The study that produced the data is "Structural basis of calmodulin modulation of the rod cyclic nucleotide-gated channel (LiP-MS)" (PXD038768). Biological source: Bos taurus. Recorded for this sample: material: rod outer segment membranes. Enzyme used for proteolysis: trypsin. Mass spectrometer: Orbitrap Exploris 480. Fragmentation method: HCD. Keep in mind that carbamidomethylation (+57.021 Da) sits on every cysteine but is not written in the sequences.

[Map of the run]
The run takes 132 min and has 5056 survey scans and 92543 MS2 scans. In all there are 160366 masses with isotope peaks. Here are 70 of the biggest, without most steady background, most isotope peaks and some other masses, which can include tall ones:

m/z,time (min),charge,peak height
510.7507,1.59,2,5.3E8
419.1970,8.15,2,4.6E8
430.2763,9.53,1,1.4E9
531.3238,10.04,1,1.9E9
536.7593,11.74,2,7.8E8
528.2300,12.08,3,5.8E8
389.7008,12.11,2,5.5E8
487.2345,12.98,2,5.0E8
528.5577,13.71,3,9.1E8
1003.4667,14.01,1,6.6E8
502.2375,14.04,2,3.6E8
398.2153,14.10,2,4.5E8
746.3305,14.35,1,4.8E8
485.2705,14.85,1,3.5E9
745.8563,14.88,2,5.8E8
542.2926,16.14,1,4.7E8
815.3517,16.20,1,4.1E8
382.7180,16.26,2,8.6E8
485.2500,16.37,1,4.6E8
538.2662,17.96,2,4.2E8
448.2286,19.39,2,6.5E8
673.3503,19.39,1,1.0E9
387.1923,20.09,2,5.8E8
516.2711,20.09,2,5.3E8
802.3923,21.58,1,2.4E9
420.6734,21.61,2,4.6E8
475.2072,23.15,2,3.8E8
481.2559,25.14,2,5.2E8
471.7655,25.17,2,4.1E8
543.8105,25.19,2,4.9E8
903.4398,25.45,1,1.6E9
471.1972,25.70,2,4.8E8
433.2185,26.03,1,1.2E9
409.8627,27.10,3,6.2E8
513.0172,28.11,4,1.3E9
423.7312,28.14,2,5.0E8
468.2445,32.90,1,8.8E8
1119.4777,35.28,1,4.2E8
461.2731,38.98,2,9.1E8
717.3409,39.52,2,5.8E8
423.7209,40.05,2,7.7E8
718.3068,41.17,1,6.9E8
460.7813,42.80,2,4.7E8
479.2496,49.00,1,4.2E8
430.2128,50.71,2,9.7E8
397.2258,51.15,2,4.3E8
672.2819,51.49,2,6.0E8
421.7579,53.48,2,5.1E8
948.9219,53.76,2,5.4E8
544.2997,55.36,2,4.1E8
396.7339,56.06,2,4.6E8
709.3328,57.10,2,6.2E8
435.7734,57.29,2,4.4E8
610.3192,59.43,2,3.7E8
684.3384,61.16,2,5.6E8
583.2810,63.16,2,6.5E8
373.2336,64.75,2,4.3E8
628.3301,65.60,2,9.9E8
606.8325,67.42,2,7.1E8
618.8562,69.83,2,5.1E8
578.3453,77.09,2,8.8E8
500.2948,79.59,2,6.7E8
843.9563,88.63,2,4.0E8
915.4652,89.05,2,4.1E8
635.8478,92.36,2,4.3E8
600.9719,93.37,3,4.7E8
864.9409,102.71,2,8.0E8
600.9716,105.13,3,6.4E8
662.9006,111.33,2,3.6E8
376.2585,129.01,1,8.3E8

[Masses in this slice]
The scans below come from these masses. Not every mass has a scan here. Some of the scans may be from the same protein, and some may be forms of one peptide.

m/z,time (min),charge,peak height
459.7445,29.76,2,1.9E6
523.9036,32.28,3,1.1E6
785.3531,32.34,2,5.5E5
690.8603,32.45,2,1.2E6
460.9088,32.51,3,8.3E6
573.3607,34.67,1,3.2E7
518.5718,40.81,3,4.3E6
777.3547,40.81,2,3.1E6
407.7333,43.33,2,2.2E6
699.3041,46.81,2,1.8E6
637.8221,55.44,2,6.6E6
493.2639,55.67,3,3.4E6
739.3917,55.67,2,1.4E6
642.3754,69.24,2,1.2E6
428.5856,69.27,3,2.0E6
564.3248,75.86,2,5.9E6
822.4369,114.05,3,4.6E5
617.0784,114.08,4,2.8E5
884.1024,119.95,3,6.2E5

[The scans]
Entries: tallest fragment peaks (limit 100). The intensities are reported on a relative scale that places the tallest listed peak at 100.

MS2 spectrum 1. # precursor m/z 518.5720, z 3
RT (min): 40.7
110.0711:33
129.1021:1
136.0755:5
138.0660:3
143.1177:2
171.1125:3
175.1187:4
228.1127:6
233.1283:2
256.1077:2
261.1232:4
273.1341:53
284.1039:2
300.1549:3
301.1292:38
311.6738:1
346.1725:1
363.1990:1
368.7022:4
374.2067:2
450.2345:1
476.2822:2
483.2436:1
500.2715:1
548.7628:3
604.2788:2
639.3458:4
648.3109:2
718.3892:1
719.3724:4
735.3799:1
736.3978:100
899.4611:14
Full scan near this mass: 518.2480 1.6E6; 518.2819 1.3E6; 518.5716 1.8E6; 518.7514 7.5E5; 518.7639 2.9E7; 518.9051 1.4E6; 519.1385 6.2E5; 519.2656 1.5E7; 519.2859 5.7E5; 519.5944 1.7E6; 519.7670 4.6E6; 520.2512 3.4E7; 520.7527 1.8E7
Possible sequences:
* EEAQMEVDQYRR (prob. 0.90)
From: V-type proton ATPase subunit G 2 (ATP6V1G2, Q0VCV6)
Peak identities:
136.0755	Y immonium
175.1187	y1
311.6738	y4++
483.2436	y7++
548.7628	y8++
604.2788	y9-NH3++
648.3109	y10++
Likely also present: HYPYISTR, charge 2, m/z 518.76; its peaks: b2 301.1292, y3 363.1990, y4 476.2822, y5 639.3458, y6 736.3978, y7 899.4611

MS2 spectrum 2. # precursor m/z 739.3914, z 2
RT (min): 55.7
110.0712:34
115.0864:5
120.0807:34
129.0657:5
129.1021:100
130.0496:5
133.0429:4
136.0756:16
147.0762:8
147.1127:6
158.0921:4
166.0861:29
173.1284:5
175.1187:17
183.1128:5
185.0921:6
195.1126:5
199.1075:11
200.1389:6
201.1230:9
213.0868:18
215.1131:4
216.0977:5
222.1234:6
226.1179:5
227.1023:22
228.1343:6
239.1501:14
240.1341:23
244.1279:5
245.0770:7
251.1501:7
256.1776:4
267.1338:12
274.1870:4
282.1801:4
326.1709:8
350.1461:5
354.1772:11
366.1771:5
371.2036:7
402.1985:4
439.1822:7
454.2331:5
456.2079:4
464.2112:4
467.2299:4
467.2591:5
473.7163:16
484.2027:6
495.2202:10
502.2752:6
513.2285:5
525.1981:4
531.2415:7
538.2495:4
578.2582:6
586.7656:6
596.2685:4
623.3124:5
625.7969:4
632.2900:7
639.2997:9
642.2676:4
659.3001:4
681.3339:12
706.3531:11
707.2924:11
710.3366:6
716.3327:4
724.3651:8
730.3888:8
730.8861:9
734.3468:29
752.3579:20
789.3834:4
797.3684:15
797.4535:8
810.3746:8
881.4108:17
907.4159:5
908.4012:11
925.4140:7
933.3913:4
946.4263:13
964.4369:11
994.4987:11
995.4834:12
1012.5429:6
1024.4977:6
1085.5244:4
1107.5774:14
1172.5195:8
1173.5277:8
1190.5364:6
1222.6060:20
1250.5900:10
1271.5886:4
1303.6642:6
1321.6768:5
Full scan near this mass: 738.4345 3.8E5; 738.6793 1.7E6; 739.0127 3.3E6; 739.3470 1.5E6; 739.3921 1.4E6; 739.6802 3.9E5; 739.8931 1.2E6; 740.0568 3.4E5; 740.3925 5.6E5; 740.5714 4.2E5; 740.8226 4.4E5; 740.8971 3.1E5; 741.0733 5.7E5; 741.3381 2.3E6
Possible sequences:
* VRDLLAEQSYAGR (prob. 0.99)
From: Protein THEM6 (THEM6, A6H707)
Peak identities:
136.0756	Y immonium
158.0921	y1-NH3
175.1187	y1
215.1131	y2-NH3
239.1501	b2-NH3
256.1776	b2
354.1772	b3-NH3
371.2036	b3
467.2591	b4-NH3
681.3339	y6
730.3888	parent-H2O++
730.8861	parent-H2O++ iso1
797.4535	b7
810.3746	y7
881.4108	y8
994.4987	y9
1012.5429	b9
1107.5774	y10
1222.6060	y11
1303.6642	b12

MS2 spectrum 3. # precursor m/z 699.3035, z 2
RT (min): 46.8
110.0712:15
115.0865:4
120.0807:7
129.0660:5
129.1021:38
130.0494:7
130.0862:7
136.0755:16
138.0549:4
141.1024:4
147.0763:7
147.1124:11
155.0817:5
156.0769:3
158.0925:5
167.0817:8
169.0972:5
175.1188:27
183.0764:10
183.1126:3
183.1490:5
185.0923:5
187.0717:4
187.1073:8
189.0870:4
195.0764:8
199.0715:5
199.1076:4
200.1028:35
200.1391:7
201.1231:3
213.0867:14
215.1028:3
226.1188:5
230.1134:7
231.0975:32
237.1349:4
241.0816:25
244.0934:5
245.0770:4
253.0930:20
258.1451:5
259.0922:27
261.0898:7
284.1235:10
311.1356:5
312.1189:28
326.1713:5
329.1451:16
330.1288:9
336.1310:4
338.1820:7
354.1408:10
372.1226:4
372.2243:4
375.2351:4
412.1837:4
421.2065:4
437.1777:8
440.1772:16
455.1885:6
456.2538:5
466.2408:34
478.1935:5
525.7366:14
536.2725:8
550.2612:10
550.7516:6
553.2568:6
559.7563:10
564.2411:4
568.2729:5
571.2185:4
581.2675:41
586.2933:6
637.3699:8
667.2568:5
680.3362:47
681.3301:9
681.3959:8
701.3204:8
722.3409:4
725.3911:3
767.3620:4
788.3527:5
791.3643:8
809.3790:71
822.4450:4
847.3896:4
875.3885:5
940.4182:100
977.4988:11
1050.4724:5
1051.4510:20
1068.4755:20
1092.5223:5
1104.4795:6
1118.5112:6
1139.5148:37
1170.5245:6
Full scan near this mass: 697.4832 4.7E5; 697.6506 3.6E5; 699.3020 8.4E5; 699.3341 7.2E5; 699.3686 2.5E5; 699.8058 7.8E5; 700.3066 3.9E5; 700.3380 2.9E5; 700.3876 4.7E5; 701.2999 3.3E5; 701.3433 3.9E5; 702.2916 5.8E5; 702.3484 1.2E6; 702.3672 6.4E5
Possible sequences:
* EEAQMEVDQYR (prob. 0.99)
From: V-type proton ATPase subunit G 2 (ATP6V1G2, Q0VCV6)
Peak identities:
136.0755	Y immonium
158.0925	y1-NH3
175.1188	y1
187.1073	internal VD-CO
200.1028	internal AQ
215.1028	internal VD
231.0975	a2
241.0816	b2-H2O
244.0934	internal DQ
259.0922	b2
261.0898	internal ME
311.1356	internal EAQ-H2O
312.1189	b3-H2O
329.1451	internal EAQ
330.1288	b3
338.1820	y2
440.1772	b4-H2O
466.2408	y3
525.7366	y8-H2O++
564.2411	y4-NH3
571.2185	b5-H2O
581.2675	y4
680.3362	y5
791.3643	y6-H2O
809.3790	y6
940.4182	y7
1050.4724	y8-H2O
1051.4510	y8-NH3
1068.4755	y8
1139.5148	y9

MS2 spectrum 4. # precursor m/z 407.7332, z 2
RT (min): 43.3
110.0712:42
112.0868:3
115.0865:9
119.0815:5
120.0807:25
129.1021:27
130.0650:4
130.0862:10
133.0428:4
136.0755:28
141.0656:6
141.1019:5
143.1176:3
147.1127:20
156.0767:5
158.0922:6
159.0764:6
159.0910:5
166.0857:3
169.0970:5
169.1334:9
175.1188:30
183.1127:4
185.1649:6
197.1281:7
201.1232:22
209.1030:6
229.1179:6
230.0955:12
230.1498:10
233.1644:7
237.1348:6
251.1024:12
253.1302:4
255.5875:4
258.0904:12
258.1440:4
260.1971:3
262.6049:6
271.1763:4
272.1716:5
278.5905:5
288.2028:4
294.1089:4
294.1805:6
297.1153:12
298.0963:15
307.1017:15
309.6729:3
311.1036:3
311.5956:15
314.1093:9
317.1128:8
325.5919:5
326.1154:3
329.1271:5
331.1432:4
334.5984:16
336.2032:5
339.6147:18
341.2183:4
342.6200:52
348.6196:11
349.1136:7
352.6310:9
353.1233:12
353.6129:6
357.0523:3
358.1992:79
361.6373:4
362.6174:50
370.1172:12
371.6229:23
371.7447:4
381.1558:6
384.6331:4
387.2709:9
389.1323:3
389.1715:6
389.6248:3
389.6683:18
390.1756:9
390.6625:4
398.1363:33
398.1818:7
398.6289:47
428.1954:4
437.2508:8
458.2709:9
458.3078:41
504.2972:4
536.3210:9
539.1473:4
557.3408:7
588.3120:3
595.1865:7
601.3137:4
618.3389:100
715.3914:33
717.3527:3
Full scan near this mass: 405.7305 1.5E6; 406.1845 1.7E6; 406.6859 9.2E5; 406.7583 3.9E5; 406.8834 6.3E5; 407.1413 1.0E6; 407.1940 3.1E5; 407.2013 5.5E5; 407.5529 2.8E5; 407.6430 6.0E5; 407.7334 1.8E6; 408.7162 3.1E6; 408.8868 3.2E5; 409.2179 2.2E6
Possible sequences:
* VPCAVLR (prob. 0.99)
From: Protein THEM6 (THEM6, A6H707)
Peak identities:
112.0868	R-NH3 immonium
133.0428	C(cam) immonium
158.0922	y1-NH3
169.1334	a2
175.1188	y1
197.1281	b2
271.1763	y2-NH3
288.2028	y2
309.6729	y5++
329.1271	internal PCA
331.1432	internal CAV
358.1992	y6++
387.2709	y3
428.1954	b4
458.3078	y4
601.3137	y5-NH3
618.3389	y5
715.3914	y6

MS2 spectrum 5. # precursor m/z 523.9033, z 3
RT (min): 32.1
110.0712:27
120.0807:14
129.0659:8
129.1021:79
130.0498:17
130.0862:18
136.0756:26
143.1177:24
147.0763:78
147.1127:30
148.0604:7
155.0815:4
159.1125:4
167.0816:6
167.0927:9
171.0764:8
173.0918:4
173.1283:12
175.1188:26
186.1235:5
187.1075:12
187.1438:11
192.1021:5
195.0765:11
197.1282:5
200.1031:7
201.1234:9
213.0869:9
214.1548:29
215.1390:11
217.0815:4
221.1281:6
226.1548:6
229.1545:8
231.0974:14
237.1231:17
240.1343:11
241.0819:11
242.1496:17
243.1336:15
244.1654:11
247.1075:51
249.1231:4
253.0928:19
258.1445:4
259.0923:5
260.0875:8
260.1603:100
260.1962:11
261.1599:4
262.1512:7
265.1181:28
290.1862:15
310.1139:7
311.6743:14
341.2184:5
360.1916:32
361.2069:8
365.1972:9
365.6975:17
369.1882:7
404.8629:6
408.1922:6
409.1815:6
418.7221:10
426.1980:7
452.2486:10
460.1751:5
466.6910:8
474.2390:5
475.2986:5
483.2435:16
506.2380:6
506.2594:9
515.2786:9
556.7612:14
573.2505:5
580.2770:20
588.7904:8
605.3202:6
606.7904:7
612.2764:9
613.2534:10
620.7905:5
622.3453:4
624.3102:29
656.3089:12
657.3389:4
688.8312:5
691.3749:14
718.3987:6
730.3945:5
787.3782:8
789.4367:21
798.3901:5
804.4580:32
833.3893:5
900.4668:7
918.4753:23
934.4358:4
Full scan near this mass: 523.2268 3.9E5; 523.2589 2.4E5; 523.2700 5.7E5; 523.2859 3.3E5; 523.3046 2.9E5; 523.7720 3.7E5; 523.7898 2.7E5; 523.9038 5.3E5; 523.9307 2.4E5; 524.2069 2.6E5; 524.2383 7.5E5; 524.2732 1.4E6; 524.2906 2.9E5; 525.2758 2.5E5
Against scan 1, this peptide measures about 15.99 Da heavier. Recurring here: that scan's y1, y4++ and y7++. Shifted by that mass, divided by the ion's charge: that scan's y8++ to 556.7612, y10++ to 656.3089.
Possible sequences:
* EEAQM[Oxidation]EVDQYRR (prob. 0.90)
From: V-type proton ATPase subunit G 2 (ATP6V1G2, Q0VCV6)
Peak identities:
136.0756	Y immonium
175.1188	y1
231.0974	a2
241.0819	b2-H2O
259.0923	b2
311.6743	y4++
369.1882	y5++
418.7221	y6++
474.2390	y7-H2O++
483.2435	y7++
556.7612	y8++
588.7904	y9-CH4SO++
605.3202	y4-NH3
612.2764	y9-NH3++
620.7905	y9++
622.3453	y4
624.3102	y10-CH4SO++
656.3089	y10++

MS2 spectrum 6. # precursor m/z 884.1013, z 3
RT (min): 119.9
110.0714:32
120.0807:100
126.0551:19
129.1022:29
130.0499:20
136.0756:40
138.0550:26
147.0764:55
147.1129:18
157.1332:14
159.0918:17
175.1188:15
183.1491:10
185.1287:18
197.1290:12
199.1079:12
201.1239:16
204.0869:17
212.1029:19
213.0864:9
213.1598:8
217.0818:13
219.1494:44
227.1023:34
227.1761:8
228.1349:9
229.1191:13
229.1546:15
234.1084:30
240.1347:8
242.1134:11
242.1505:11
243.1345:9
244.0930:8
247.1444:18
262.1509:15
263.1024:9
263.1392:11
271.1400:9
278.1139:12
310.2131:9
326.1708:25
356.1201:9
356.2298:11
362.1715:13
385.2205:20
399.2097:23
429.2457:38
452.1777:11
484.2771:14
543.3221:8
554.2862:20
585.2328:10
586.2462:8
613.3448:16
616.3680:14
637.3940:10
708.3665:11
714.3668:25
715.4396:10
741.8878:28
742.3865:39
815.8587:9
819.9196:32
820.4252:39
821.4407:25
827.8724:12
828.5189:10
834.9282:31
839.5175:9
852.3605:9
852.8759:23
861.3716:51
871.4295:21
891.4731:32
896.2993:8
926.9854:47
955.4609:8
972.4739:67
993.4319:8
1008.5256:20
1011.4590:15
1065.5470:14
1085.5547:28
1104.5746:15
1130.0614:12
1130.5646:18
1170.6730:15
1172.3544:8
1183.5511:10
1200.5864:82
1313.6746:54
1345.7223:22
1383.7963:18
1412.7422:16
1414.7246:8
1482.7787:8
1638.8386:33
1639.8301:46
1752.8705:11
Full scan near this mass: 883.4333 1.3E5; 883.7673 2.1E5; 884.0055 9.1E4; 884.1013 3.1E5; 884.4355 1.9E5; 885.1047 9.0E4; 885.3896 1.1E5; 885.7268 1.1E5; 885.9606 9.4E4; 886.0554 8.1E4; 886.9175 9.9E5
Possible sequences:
* RVEPPELPADLQHWIAYNEASSQ (prob. 0.99)
From: Protein THEM6 (THEM6, A6H707)
Peak identities:
110.0714	H immonium
120.0807	b2-NH3++
130.0499	y1-NH3
136.0756	Y immonium
147.0764	y1
159.0918	W immonium
217.0818	y2-NH3
234.1084	y2
326.1708	internal VEP
385.2205	b3
708.3665	b6
741.8878	b13++
742.3865	b13++ iso1
821.4407	b7
834.9282	b14++
891.4731	b15++
926.9854	b16++
1008.5256	b17++
1065.5470	b18++
1104.5746	b10
1130.0614	b19++
1130.5646	b19++ iso1
1200.5864	b21-NH3++
1345.7223	b12
1482.7787	b13

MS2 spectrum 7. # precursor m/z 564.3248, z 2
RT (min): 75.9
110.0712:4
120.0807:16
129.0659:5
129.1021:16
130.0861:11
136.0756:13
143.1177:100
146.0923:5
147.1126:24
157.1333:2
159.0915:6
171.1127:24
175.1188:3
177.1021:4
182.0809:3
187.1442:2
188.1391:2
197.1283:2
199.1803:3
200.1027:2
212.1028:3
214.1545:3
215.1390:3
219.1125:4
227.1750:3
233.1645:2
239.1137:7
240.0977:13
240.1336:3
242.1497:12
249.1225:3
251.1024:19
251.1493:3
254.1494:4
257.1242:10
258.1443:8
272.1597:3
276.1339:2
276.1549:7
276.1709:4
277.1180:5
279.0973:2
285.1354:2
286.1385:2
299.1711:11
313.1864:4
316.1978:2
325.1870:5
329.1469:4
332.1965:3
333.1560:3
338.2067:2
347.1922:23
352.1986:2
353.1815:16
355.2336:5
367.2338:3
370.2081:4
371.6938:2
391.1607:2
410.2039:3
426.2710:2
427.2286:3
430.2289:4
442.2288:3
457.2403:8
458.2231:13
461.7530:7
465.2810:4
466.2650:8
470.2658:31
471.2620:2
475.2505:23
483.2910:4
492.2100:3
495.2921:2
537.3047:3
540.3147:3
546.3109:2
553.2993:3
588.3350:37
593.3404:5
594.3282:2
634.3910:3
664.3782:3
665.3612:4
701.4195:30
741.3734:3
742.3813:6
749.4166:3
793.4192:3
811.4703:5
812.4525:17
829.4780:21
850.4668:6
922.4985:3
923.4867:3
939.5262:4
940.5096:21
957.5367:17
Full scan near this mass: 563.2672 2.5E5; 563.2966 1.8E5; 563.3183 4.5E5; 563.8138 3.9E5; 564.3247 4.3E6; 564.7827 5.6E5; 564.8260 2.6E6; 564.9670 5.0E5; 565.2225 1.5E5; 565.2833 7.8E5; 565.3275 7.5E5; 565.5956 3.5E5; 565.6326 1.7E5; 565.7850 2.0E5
Possible sequences:
* GIQQLLQAEK (prob. 0.99)
From: V-type proton ATPase subunit G 2 (ATP6V1G2, Q0VCV6) (or a close relative)
Peak identities:
129.1021	y1-H2O
130.0861	y1-NH3
143.1177	a2
147.1126	y1
171.1127	b2
199.1803	internal LL-CO
200.1027	internal QA
214.1545	internal IQ-CO
227.1750	internal LL
242.1497	internal IQ
257.1242	internal QQ
258.1443	y2-H2O
276.1549	y2
299.1711	b3
313.1864	internal LQA
329.1469	internal QAE
347.1922	y3
355.2336	internal QLL
370.2081	internal IQQ
410.2039	b4-NH3
426.2710	internal LLQA
427.2286	b4
442.2288	internal LQAE
457.2403	y4-H2O
458.2231	y4-NH3
470.2658	y8-H2O++
475.2505	y4
483.2910	internal IQQL
540.3147	b5
588.3350	y5
701.4195	y6
811.4703	y7-H2O
812.4525	y7-NH3
829.4780	y7
939.5262	y8-H2O
940.5096	y8-NH3
957.5367	y8

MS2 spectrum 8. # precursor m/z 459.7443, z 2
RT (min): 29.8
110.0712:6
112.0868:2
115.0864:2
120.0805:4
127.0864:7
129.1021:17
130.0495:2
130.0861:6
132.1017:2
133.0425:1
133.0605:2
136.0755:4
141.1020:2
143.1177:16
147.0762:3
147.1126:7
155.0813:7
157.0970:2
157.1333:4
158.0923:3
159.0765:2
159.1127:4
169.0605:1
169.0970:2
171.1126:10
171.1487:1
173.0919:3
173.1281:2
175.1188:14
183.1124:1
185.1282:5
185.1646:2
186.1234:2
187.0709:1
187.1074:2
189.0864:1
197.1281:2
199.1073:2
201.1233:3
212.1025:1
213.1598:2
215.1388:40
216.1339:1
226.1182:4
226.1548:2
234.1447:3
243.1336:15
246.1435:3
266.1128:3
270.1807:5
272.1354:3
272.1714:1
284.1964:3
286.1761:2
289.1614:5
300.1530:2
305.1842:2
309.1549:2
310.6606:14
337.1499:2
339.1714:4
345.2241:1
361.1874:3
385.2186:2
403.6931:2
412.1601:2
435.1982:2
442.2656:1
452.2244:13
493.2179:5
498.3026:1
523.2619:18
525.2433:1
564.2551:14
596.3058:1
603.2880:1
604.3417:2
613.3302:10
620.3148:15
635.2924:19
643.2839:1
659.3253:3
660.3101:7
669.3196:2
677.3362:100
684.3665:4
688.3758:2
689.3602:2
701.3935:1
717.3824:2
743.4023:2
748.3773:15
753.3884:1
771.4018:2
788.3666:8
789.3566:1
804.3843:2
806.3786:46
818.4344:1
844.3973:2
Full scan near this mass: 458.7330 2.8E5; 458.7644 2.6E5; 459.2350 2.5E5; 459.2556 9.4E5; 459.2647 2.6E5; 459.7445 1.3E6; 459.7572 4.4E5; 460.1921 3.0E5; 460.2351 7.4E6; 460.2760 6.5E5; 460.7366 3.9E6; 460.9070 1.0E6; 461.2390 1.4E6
Possible sequences:
* AVLAASCAR (prob. 0.70)
* anything else (prob. 0.30)
From: Protein THEM6 (THEM6, A6H707), if the peptide is right
Peak identities:
112.0868	R-NH3 immonium
133.0425	C(cam) immonium
143.1177	a2
158.0923	y1-NH3
171.1126	b2
175.1188	y1
284.1964	b3
493.2179	y4
564.2551	y5
635.2924	y6
748.3773	y7

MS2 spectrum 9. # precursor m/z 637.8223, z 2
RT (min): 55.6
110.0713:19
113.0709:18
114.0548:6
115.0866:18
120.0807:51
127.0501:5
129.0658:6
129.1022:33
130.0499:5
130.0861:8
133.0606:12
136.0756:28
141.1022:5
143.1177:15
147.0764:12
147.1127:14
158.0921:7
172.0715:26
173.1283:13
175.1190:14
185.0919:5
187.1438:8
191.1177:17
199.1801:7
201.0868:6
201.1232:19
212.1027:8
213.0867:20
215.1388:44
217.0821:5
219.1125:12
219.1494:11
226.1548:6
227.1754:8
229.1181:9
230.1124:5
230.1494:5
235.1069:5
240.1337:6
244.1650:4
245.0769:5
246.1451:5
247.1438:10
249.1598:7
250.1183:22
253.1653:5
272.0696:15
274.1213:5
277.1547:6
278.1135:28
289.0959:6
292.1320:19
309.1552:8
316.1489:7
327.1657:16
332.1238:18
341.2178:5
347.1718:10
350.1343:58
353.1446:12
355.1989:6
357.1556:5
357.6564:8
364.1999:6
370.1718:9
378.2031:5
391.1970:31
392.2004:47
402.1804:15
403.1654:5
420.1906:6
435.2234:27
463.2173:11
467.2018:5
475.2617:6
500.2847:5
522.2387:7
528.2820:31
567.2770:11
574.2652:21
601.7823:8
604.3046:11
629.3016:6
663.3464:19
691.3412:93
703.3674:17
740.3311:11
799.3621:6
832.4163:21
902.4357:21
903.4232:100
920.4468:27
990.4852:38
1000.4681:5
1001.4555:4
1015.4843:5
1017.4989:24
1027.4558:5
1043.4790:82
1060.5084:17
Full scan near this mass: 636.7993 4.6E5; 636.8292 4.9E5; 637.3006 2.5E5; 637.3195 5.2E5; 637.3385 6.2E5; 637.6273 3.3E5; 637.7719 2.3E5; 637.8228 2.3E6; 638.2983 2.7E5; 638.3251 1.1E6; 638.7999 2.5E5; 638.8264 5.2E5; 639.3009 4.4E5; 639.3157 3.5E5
Possible sequences:
* GNLSAEVEQATR (prob. 0.90)
From: V-type proton ATPase subunit G 2 (ATP6V1G2, Q0VCV6)
Peak identities:
158.0921	y1-NH3
172.0715	b2
175.1190	y1
475.2617	y4
604.3046	y5
629.3016	parent-NH3++
703.3674	y6
832.4163	y7
990.4852	y9

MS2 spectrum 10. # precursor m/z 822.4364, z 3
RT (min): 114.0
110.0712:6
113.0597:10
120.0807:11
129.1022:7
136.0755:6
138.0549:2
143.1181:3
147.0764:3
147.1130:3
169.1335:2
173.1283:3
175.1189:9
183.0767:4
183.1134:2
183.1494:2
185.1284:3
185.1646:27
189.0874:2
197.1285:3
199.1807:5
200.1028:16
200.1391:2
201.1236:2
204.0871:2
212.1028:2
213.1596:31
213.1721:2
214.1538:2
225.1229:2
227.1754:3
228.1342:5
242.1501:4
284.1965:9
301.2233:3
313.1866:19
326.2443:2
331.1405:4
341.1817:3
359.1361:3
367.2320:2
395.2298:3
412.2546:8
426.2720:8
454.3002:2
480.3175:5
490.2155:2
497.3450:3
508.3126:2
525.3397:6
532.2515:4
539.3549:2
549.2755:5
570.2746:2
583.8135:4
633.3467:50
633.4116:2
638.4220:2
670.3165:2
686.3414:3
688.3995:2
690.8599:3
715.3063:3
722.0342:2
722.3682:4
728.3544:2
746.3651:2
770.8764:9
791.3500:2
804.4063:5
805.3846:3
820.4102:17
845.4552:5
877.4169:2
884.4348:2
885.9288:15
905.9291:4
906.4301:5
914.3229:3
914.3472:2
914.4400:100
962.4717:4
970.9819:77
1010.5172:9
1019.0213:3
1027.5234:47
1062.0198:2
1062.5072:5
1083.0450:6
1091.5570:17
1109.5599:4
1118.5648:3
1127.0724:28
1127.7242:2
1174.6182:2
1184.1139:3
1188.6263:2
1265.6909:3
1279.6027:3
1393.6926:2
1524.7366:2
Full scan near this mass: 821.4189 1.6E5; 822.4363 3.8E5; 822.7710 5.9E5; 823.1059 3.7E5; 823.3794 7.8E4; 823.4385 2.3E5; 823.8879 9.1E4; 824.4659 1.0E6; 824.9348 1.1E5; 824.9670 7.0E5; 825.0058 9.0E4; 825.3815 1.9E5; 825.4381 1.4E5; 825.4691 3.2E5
Possible sequences:
* VLAQLLGMVCDVRPQVHPNYR (prob. 0.99)
From: V-type proton ATPase subunit G 2 (ATP6V1G2, Q0VCV6)
Peak identities:
110.0712	H immonium
136.0755	Y immonium
175.1189	y1
185.1284	internal LA
185.1646	a2
199.1807	internal LL-CO
200.1028	internal AQ
200.1391	internal QV-CO
212.1028	internal PN
213.1596	b2
214.1538	internal QL-CO
227.1754	internal LL
228.1342	internal QV
242.1501	internal QL
284.1965	b3
313.1866	internal LAQ
395.2298	b4-NH3
412.2546	b4
426.2720	internal LAQL
497.3450	a5
508.3126	b5-NH3
525.3397	b5
532.2515	y4-NH3
549.2755	y4
583.8135	y9++
633.3467	y10++
638.4220	b6
686.3414	y5
690.8599	y11++
770.8764	y12++
820.4102	y13++
877.4169	y14-NH3++
885.9288	y14++
905.9291	y15-NH3++
906.4301	y15-NH3++ iso1
914.4400	y15++
962.4717	y16-NH3++
970.9819	y16++
1010.5172	y8
1027.5234	y17++
1083.0450	y18-NH3++
1091.5570	y18++
1118.5648	y19-NH3++
1127.0724	y19++
1174.6182	y20-H2O++
1265.6909	y10

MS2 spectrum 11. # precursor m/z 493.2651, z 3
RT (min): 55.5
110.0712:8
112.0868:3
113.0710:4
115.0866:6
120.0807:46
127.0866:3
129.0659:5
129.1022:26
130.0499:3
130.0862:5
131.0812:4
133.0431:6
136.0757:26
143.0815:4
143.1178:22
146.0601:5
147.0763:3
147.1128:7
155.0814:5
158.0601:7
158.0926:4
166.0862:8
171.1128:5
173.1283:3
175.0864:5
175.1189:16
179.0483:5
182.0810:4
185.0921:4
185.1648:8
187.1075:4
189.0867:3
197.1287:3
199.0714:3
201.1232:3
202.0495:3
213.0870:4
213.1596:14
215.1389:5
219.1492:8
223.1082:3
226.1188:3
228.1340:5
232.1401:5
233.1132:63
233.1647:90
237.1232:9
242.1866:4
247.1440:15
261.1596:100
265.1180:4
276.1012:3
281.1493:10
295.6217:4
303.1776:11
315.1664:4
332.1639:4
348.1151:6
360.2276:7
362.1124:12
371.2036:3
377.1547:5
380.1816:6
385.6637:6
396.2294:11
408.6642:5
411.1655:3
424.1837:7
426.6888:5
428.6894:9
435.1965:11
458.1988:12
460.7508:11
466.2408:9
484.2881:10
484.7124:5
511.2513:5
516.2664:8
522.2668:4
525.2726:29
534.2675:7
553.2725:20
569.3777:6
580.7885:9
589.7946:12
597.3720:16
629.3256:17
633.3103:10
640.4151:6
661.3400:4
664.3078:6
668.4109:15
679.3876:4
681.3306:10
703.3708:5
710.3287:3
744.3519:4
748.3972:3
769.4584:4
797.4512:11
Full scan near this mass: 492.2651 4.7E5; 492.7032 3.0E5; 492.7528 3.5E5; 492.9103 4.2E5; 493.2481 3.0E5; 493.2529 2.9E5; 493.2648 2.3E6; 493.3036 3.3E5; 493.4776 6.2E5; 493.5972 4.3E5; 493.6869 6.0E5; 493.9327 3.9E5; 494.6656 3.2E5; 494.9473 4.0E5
The same neutral mass as scan 2, at another charge and at about the same time. Shared peaks include scan 2's b3, b7, y1 and y6.
Possible sequences:
* VRDLLAEQSYAGR (prob. 0.99)
From: Protein THEM6 (THEM6, A6H707)
Peak identities:
112.0868	R-NH3 immonium
120.0807	b2-NH3++
136.0757	Y immonium
158.0926	y1-NH3
175.1189	y1
232.1401	y2
303.1776	y3
332.1639	y6-H2O++
371.2036	b3
466.2408	y4
484.2881	b4
553.2725	y5
569.3777	a5
597.3720	b5
640.4151	a6
664.3078	y6-NH3
668.4109	b6
681.3306	y6
769.4584	a7
797.4512	b7

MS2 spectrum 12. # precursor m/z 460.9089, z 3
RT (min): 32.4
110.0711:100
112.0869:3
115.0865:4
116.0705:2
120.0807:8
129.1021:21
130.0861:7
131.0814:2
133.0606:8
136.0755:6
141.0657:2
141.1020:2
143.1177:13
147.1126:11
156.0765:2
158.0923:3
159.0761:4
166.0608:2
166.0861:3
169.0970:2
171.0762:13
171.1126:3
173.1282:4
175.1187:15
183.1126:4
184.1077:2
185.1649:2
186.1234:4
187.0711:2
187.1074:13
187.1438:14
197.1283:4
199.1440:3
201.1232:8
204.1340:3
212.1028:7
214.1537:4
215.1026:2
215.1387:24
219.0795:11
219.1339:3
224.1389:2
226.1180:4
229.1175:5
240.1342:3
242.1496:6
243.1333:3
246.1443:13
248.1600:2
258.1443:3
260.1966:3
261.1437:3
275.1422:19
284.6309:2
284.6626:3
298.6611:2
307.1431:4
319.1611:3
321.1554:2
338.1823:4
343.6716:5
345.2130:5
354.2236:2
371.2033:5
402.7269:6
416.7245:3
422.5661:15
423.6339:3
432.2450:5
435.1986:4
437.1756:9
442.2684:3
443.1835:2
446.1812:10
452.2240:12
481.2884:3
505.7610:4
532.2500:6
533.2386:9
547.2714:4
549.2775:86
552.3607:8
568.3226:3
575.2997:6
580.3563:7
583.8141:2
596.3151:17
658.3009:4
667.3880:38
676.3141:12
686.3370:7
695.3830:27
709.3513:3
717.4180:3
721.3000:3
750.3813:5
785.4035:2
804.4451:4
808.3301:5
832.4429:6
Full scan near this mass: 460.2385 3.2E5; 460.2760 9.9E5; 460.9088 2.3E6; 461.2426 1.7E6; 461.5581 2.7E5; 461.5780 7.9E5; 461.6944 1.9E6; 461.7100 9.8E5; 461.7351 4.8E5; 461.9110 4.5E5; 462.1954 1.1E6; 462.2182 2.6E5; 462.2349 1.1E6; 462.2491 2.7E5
Relative to scan 10, the neutral mass is about 1084.58 Da lighter. The peaks in common include scan 10's y1, y4, y5 and y9++.
Possible sequences:
* DVRPQVHPNYR (prob. 0.99)
From: V-type proton ATPase subunit G 2 (ATP6V1G2, Q0VCV6)
Peak identities:
110.0711	H immonium
112.0869	R-NH3 immonium
136.0755	Y immonium
158.0923	y1-NH3
175.1187	y1
184.1077	internal PN-CO
187.1074	a2
212.1028	internal PN
215.1026	b2
226.1180	b4-NH3++
275.1422	y4++
298.6611	b5++
321.1554	y2-NH3
338.1823	y2
343.6716	y5++
371.2033	b3
416.7245	b7++
422.5661	y10+++
435.1986	y3-NH3
452.2240	y3
481.2884	internal VRPQ
505.7610	y8++
532.2500	y4-NH3
549.2775	y4
568.3226	a5
575.2997	y9-NH3++
583.8141	y9++
596.3151	b5
667.3880	a6
686.3370	y5
695.3830	b6
785.4035	y6
804.4451	a7
832.4429	b7

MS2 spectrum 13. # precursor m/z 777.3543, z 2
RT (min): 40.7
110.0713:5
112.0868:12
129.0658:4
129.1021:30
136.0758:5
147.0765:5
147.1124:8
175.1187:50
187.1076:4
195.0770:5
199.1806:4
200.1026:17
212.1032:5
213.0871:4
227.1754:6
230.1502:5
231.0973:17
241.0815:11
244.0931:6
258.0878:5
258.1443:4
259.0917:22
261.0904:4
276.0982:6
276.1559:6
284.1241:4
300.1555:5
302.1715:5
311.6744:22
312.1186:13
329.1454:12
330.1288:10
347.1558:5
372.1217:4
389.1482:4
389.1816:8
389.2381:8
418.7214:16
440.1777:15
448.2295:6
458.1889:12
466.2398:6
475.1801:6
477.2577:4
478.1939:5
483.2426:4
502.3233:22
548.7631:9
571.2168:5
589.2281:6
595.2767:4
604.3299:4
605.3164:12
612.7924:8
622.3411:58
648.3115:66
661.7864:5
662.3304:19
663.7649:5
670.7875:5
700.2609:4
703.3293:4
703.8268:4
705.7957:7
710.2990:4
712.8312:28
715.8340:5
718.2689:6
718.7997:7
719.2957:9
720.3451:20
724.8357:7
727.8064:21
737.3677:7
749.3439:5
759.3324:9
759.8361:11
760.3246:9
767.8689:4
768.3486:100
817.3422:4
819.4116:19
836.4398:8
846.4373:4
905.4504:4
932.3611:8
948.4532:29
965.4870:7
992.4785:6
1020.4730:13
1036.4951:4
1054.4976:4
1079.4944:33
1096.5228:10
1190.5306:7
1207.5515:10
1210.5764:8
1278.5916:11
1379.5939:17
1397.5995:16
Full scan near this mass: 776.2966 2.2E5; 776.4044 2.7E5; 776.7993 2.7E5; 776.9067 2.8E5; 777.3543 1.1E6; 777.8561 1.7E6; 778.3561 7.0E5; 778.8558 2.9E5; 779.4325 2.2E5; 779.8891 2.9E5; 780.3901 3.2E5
Same neutral mass as scan 1, in a different charge state and at about the same time. Shared peaks include that scan's y1, y7++, y8++ and y10++.
Possible sequences:
* EEAQMEVDQYRR (prob. 0.99)
From: V-type proton ATPase subunit G 2 (ATP6V1G2, Q0VCV6)
Peak identities:
112.0868	R-NH3 immonium
136.0758	Y immonium
175.1187	y1
200.1026	internal AQ
231.0973	a2
241.0815	b2-H2O
244.0931	internal DQ
259.0917	b2
261.0904	internal ME
312.1186	b3-H2O
329.1454	internal EAQ
330.1288	b3
389.1482	internal QME
418.7214	y6++
440.1777	b4-H2O
448.2295	internal QYR
458.1889	b4
477.2577	y3-NH3
483.2426	y7++
548.7631	y8++
571.2168	b5-H2O
589.2281	b5
604.3299	y4-H2O
605.3164	y4-NH3
612.7924	y9++
622.3411	y4
648.3115	y10++
700.2609	b6-H2O
703.8268	y11-H2O++
712.8312	y11++
718.2689	b6
720.3451	y5-NH3
737.3677	y5
768.3486	parent-H2O++
817.3422	b7
819.4116	y6-NH3
836.4398	y6
932.3611	b8
948.4532	y7-NH3
965.4870	y7
1079.4944	y8-NH3
1096.5228	y8
1207.5515	y9-NH3
1278.5916	y10-NH3
1379.5939	b11

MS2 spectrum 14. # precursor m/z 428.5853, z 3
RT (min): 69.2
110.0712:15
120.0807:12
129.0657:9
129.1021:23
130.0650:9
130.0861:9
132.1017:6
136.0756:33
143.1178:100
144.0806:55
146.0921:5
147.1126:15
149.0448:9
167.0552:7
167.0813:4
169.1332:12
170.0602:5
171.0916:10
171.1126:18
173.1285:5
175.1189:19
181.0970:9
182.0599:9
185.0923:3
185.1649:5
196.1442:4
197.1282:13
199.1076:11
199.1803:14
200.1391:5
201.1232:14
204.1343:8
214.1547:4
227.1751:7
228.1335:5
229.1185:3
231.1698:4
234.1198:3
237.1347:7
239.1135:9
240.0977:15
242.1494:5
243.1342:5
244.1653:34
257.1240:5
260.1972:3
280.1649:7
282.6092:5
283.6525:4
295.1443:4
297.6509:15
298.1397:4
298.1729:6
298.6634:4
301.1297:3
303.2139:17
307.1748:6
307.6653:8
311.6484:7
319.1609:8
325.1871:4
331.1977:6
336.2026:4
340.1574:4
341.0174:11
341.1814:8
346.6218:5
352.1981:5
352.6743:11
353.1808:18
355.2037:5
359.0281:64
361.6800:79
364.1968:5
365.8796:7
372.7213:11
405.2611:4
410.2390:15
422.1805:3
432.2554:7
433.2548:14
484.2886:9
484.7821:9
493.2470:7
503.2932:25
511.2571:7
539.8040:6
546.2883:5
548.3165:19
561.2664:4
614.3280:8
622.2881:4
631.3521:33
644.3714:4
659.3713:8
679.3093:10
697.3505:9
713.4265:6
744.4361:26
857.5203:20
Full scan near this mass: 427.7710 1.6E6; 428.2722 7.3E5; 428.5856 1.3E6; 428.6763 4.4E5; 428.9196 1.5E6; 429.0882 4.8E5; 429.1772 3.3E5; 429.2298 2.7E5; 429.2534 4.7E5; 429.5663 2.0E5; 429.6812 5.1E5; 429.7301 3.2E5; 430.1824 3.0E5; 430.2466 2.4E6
Against scan 7, the neutral mass is about 156.10 Da heavier. Recurring here: that scan's b2. Shifted by that mass: scan 7's y1 to 303.2139 (y2 here), y2 to 432.2554 (y3 here), y3 to 503.2932 (y4 here), y4 to 631.3521 (y5 here), y5 to 744.4361 (y6 here).
Possible sequences:
* GIQQLLQAEKR (prob. 0.99)
From: V-type proton ATPase subunit G 2 (ATP6V1G2, Q0VCV6) (or a close relative)
Peak identities:
143.1178	a2
171.1126	b2
175.1189	y1
303.2139	y2
307.1748	y5-H2O++
307.6653	y5-NH3++
372.7213	y6++
432.2554	y3
484.2886	y8-H2O++
484.7821	y8-NH3++
503.2932	y4
548.3165	y9-H2O++
614.3280	y5-NH3
631.3521	y5
744.4361	y6
857.5203	y7

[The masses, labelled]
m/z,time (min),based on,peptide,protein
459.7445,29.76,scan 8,AVLAASCAR (uncertain),"THEM6, if the peptide is right"
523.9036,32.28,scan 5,EEAQM[Oxidation]EVDQYRR,ATP6V1G2
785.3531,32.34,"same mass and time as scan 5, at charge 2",EEAQM[Oxidation]EVDQYRR,ATP6V1G2
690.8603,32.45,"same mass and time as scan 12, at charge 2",DVRPQVHPNYR,ATP6V1G2
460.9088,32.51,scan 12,DVRPQVHPNYR,ATP6V1G2
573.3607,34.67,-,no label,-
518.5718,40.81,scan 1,EEAQMEVDQYRR,ATP6V1G2
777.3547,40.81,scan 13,EEAQMEVDQYRR,ATP6V1G2
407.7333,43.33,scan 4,VPCAVLR,THEM6
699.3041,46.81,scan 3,EEAQMEVDQYR,ATP6V1G2
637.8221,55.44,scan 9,GNLSAEVEQATR,ATP6V1G2
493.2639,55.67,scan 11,VRDLLAEQSYAGR,THEM6
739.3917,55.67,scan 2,VRDLLAEQSYAGR,THEM6
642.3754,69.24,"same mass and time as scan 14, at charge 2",GIQQLLQAEKR,ATP6V1G2 (or a close relative)
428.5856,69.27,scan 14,GIQQLLQAEKR,ATP6V1G2 (or a close relative)
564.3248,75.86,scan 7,GIQQLLQAEK,ATP6V1G2 (or a close relative)
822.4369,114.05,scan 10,VLAQLLGMVCDVRPQVHPNYR,ATP6V1G2
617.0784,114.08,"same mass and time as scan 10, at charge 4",VLAQLLGMVCDVRPQVHPNYR,ATP6V1G2
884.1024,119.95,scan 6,RVEPPELPADLQHWIAYNEASSQ,THEM6

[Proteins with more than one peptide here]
- Scans 1, 3, 5, 7, 9, 10, 12, 13 and 14: 7 peptides of V-type proton ATPase subunit G 2 (ATP6V1G2, Q0VCV6). These scans cover residues 7-17, 38-49, 67-78 and 95-115 of its 118 residues. 2 of the peptides could also come from a close relative.
- Scans 2, 4, 6 and 11: 3 peptides of Protein THEM6 (THEM6, A6H707). These scans cover residues 27-33, 41-53 and 171-193 of its 208 residues. Scan 8 may belong here too.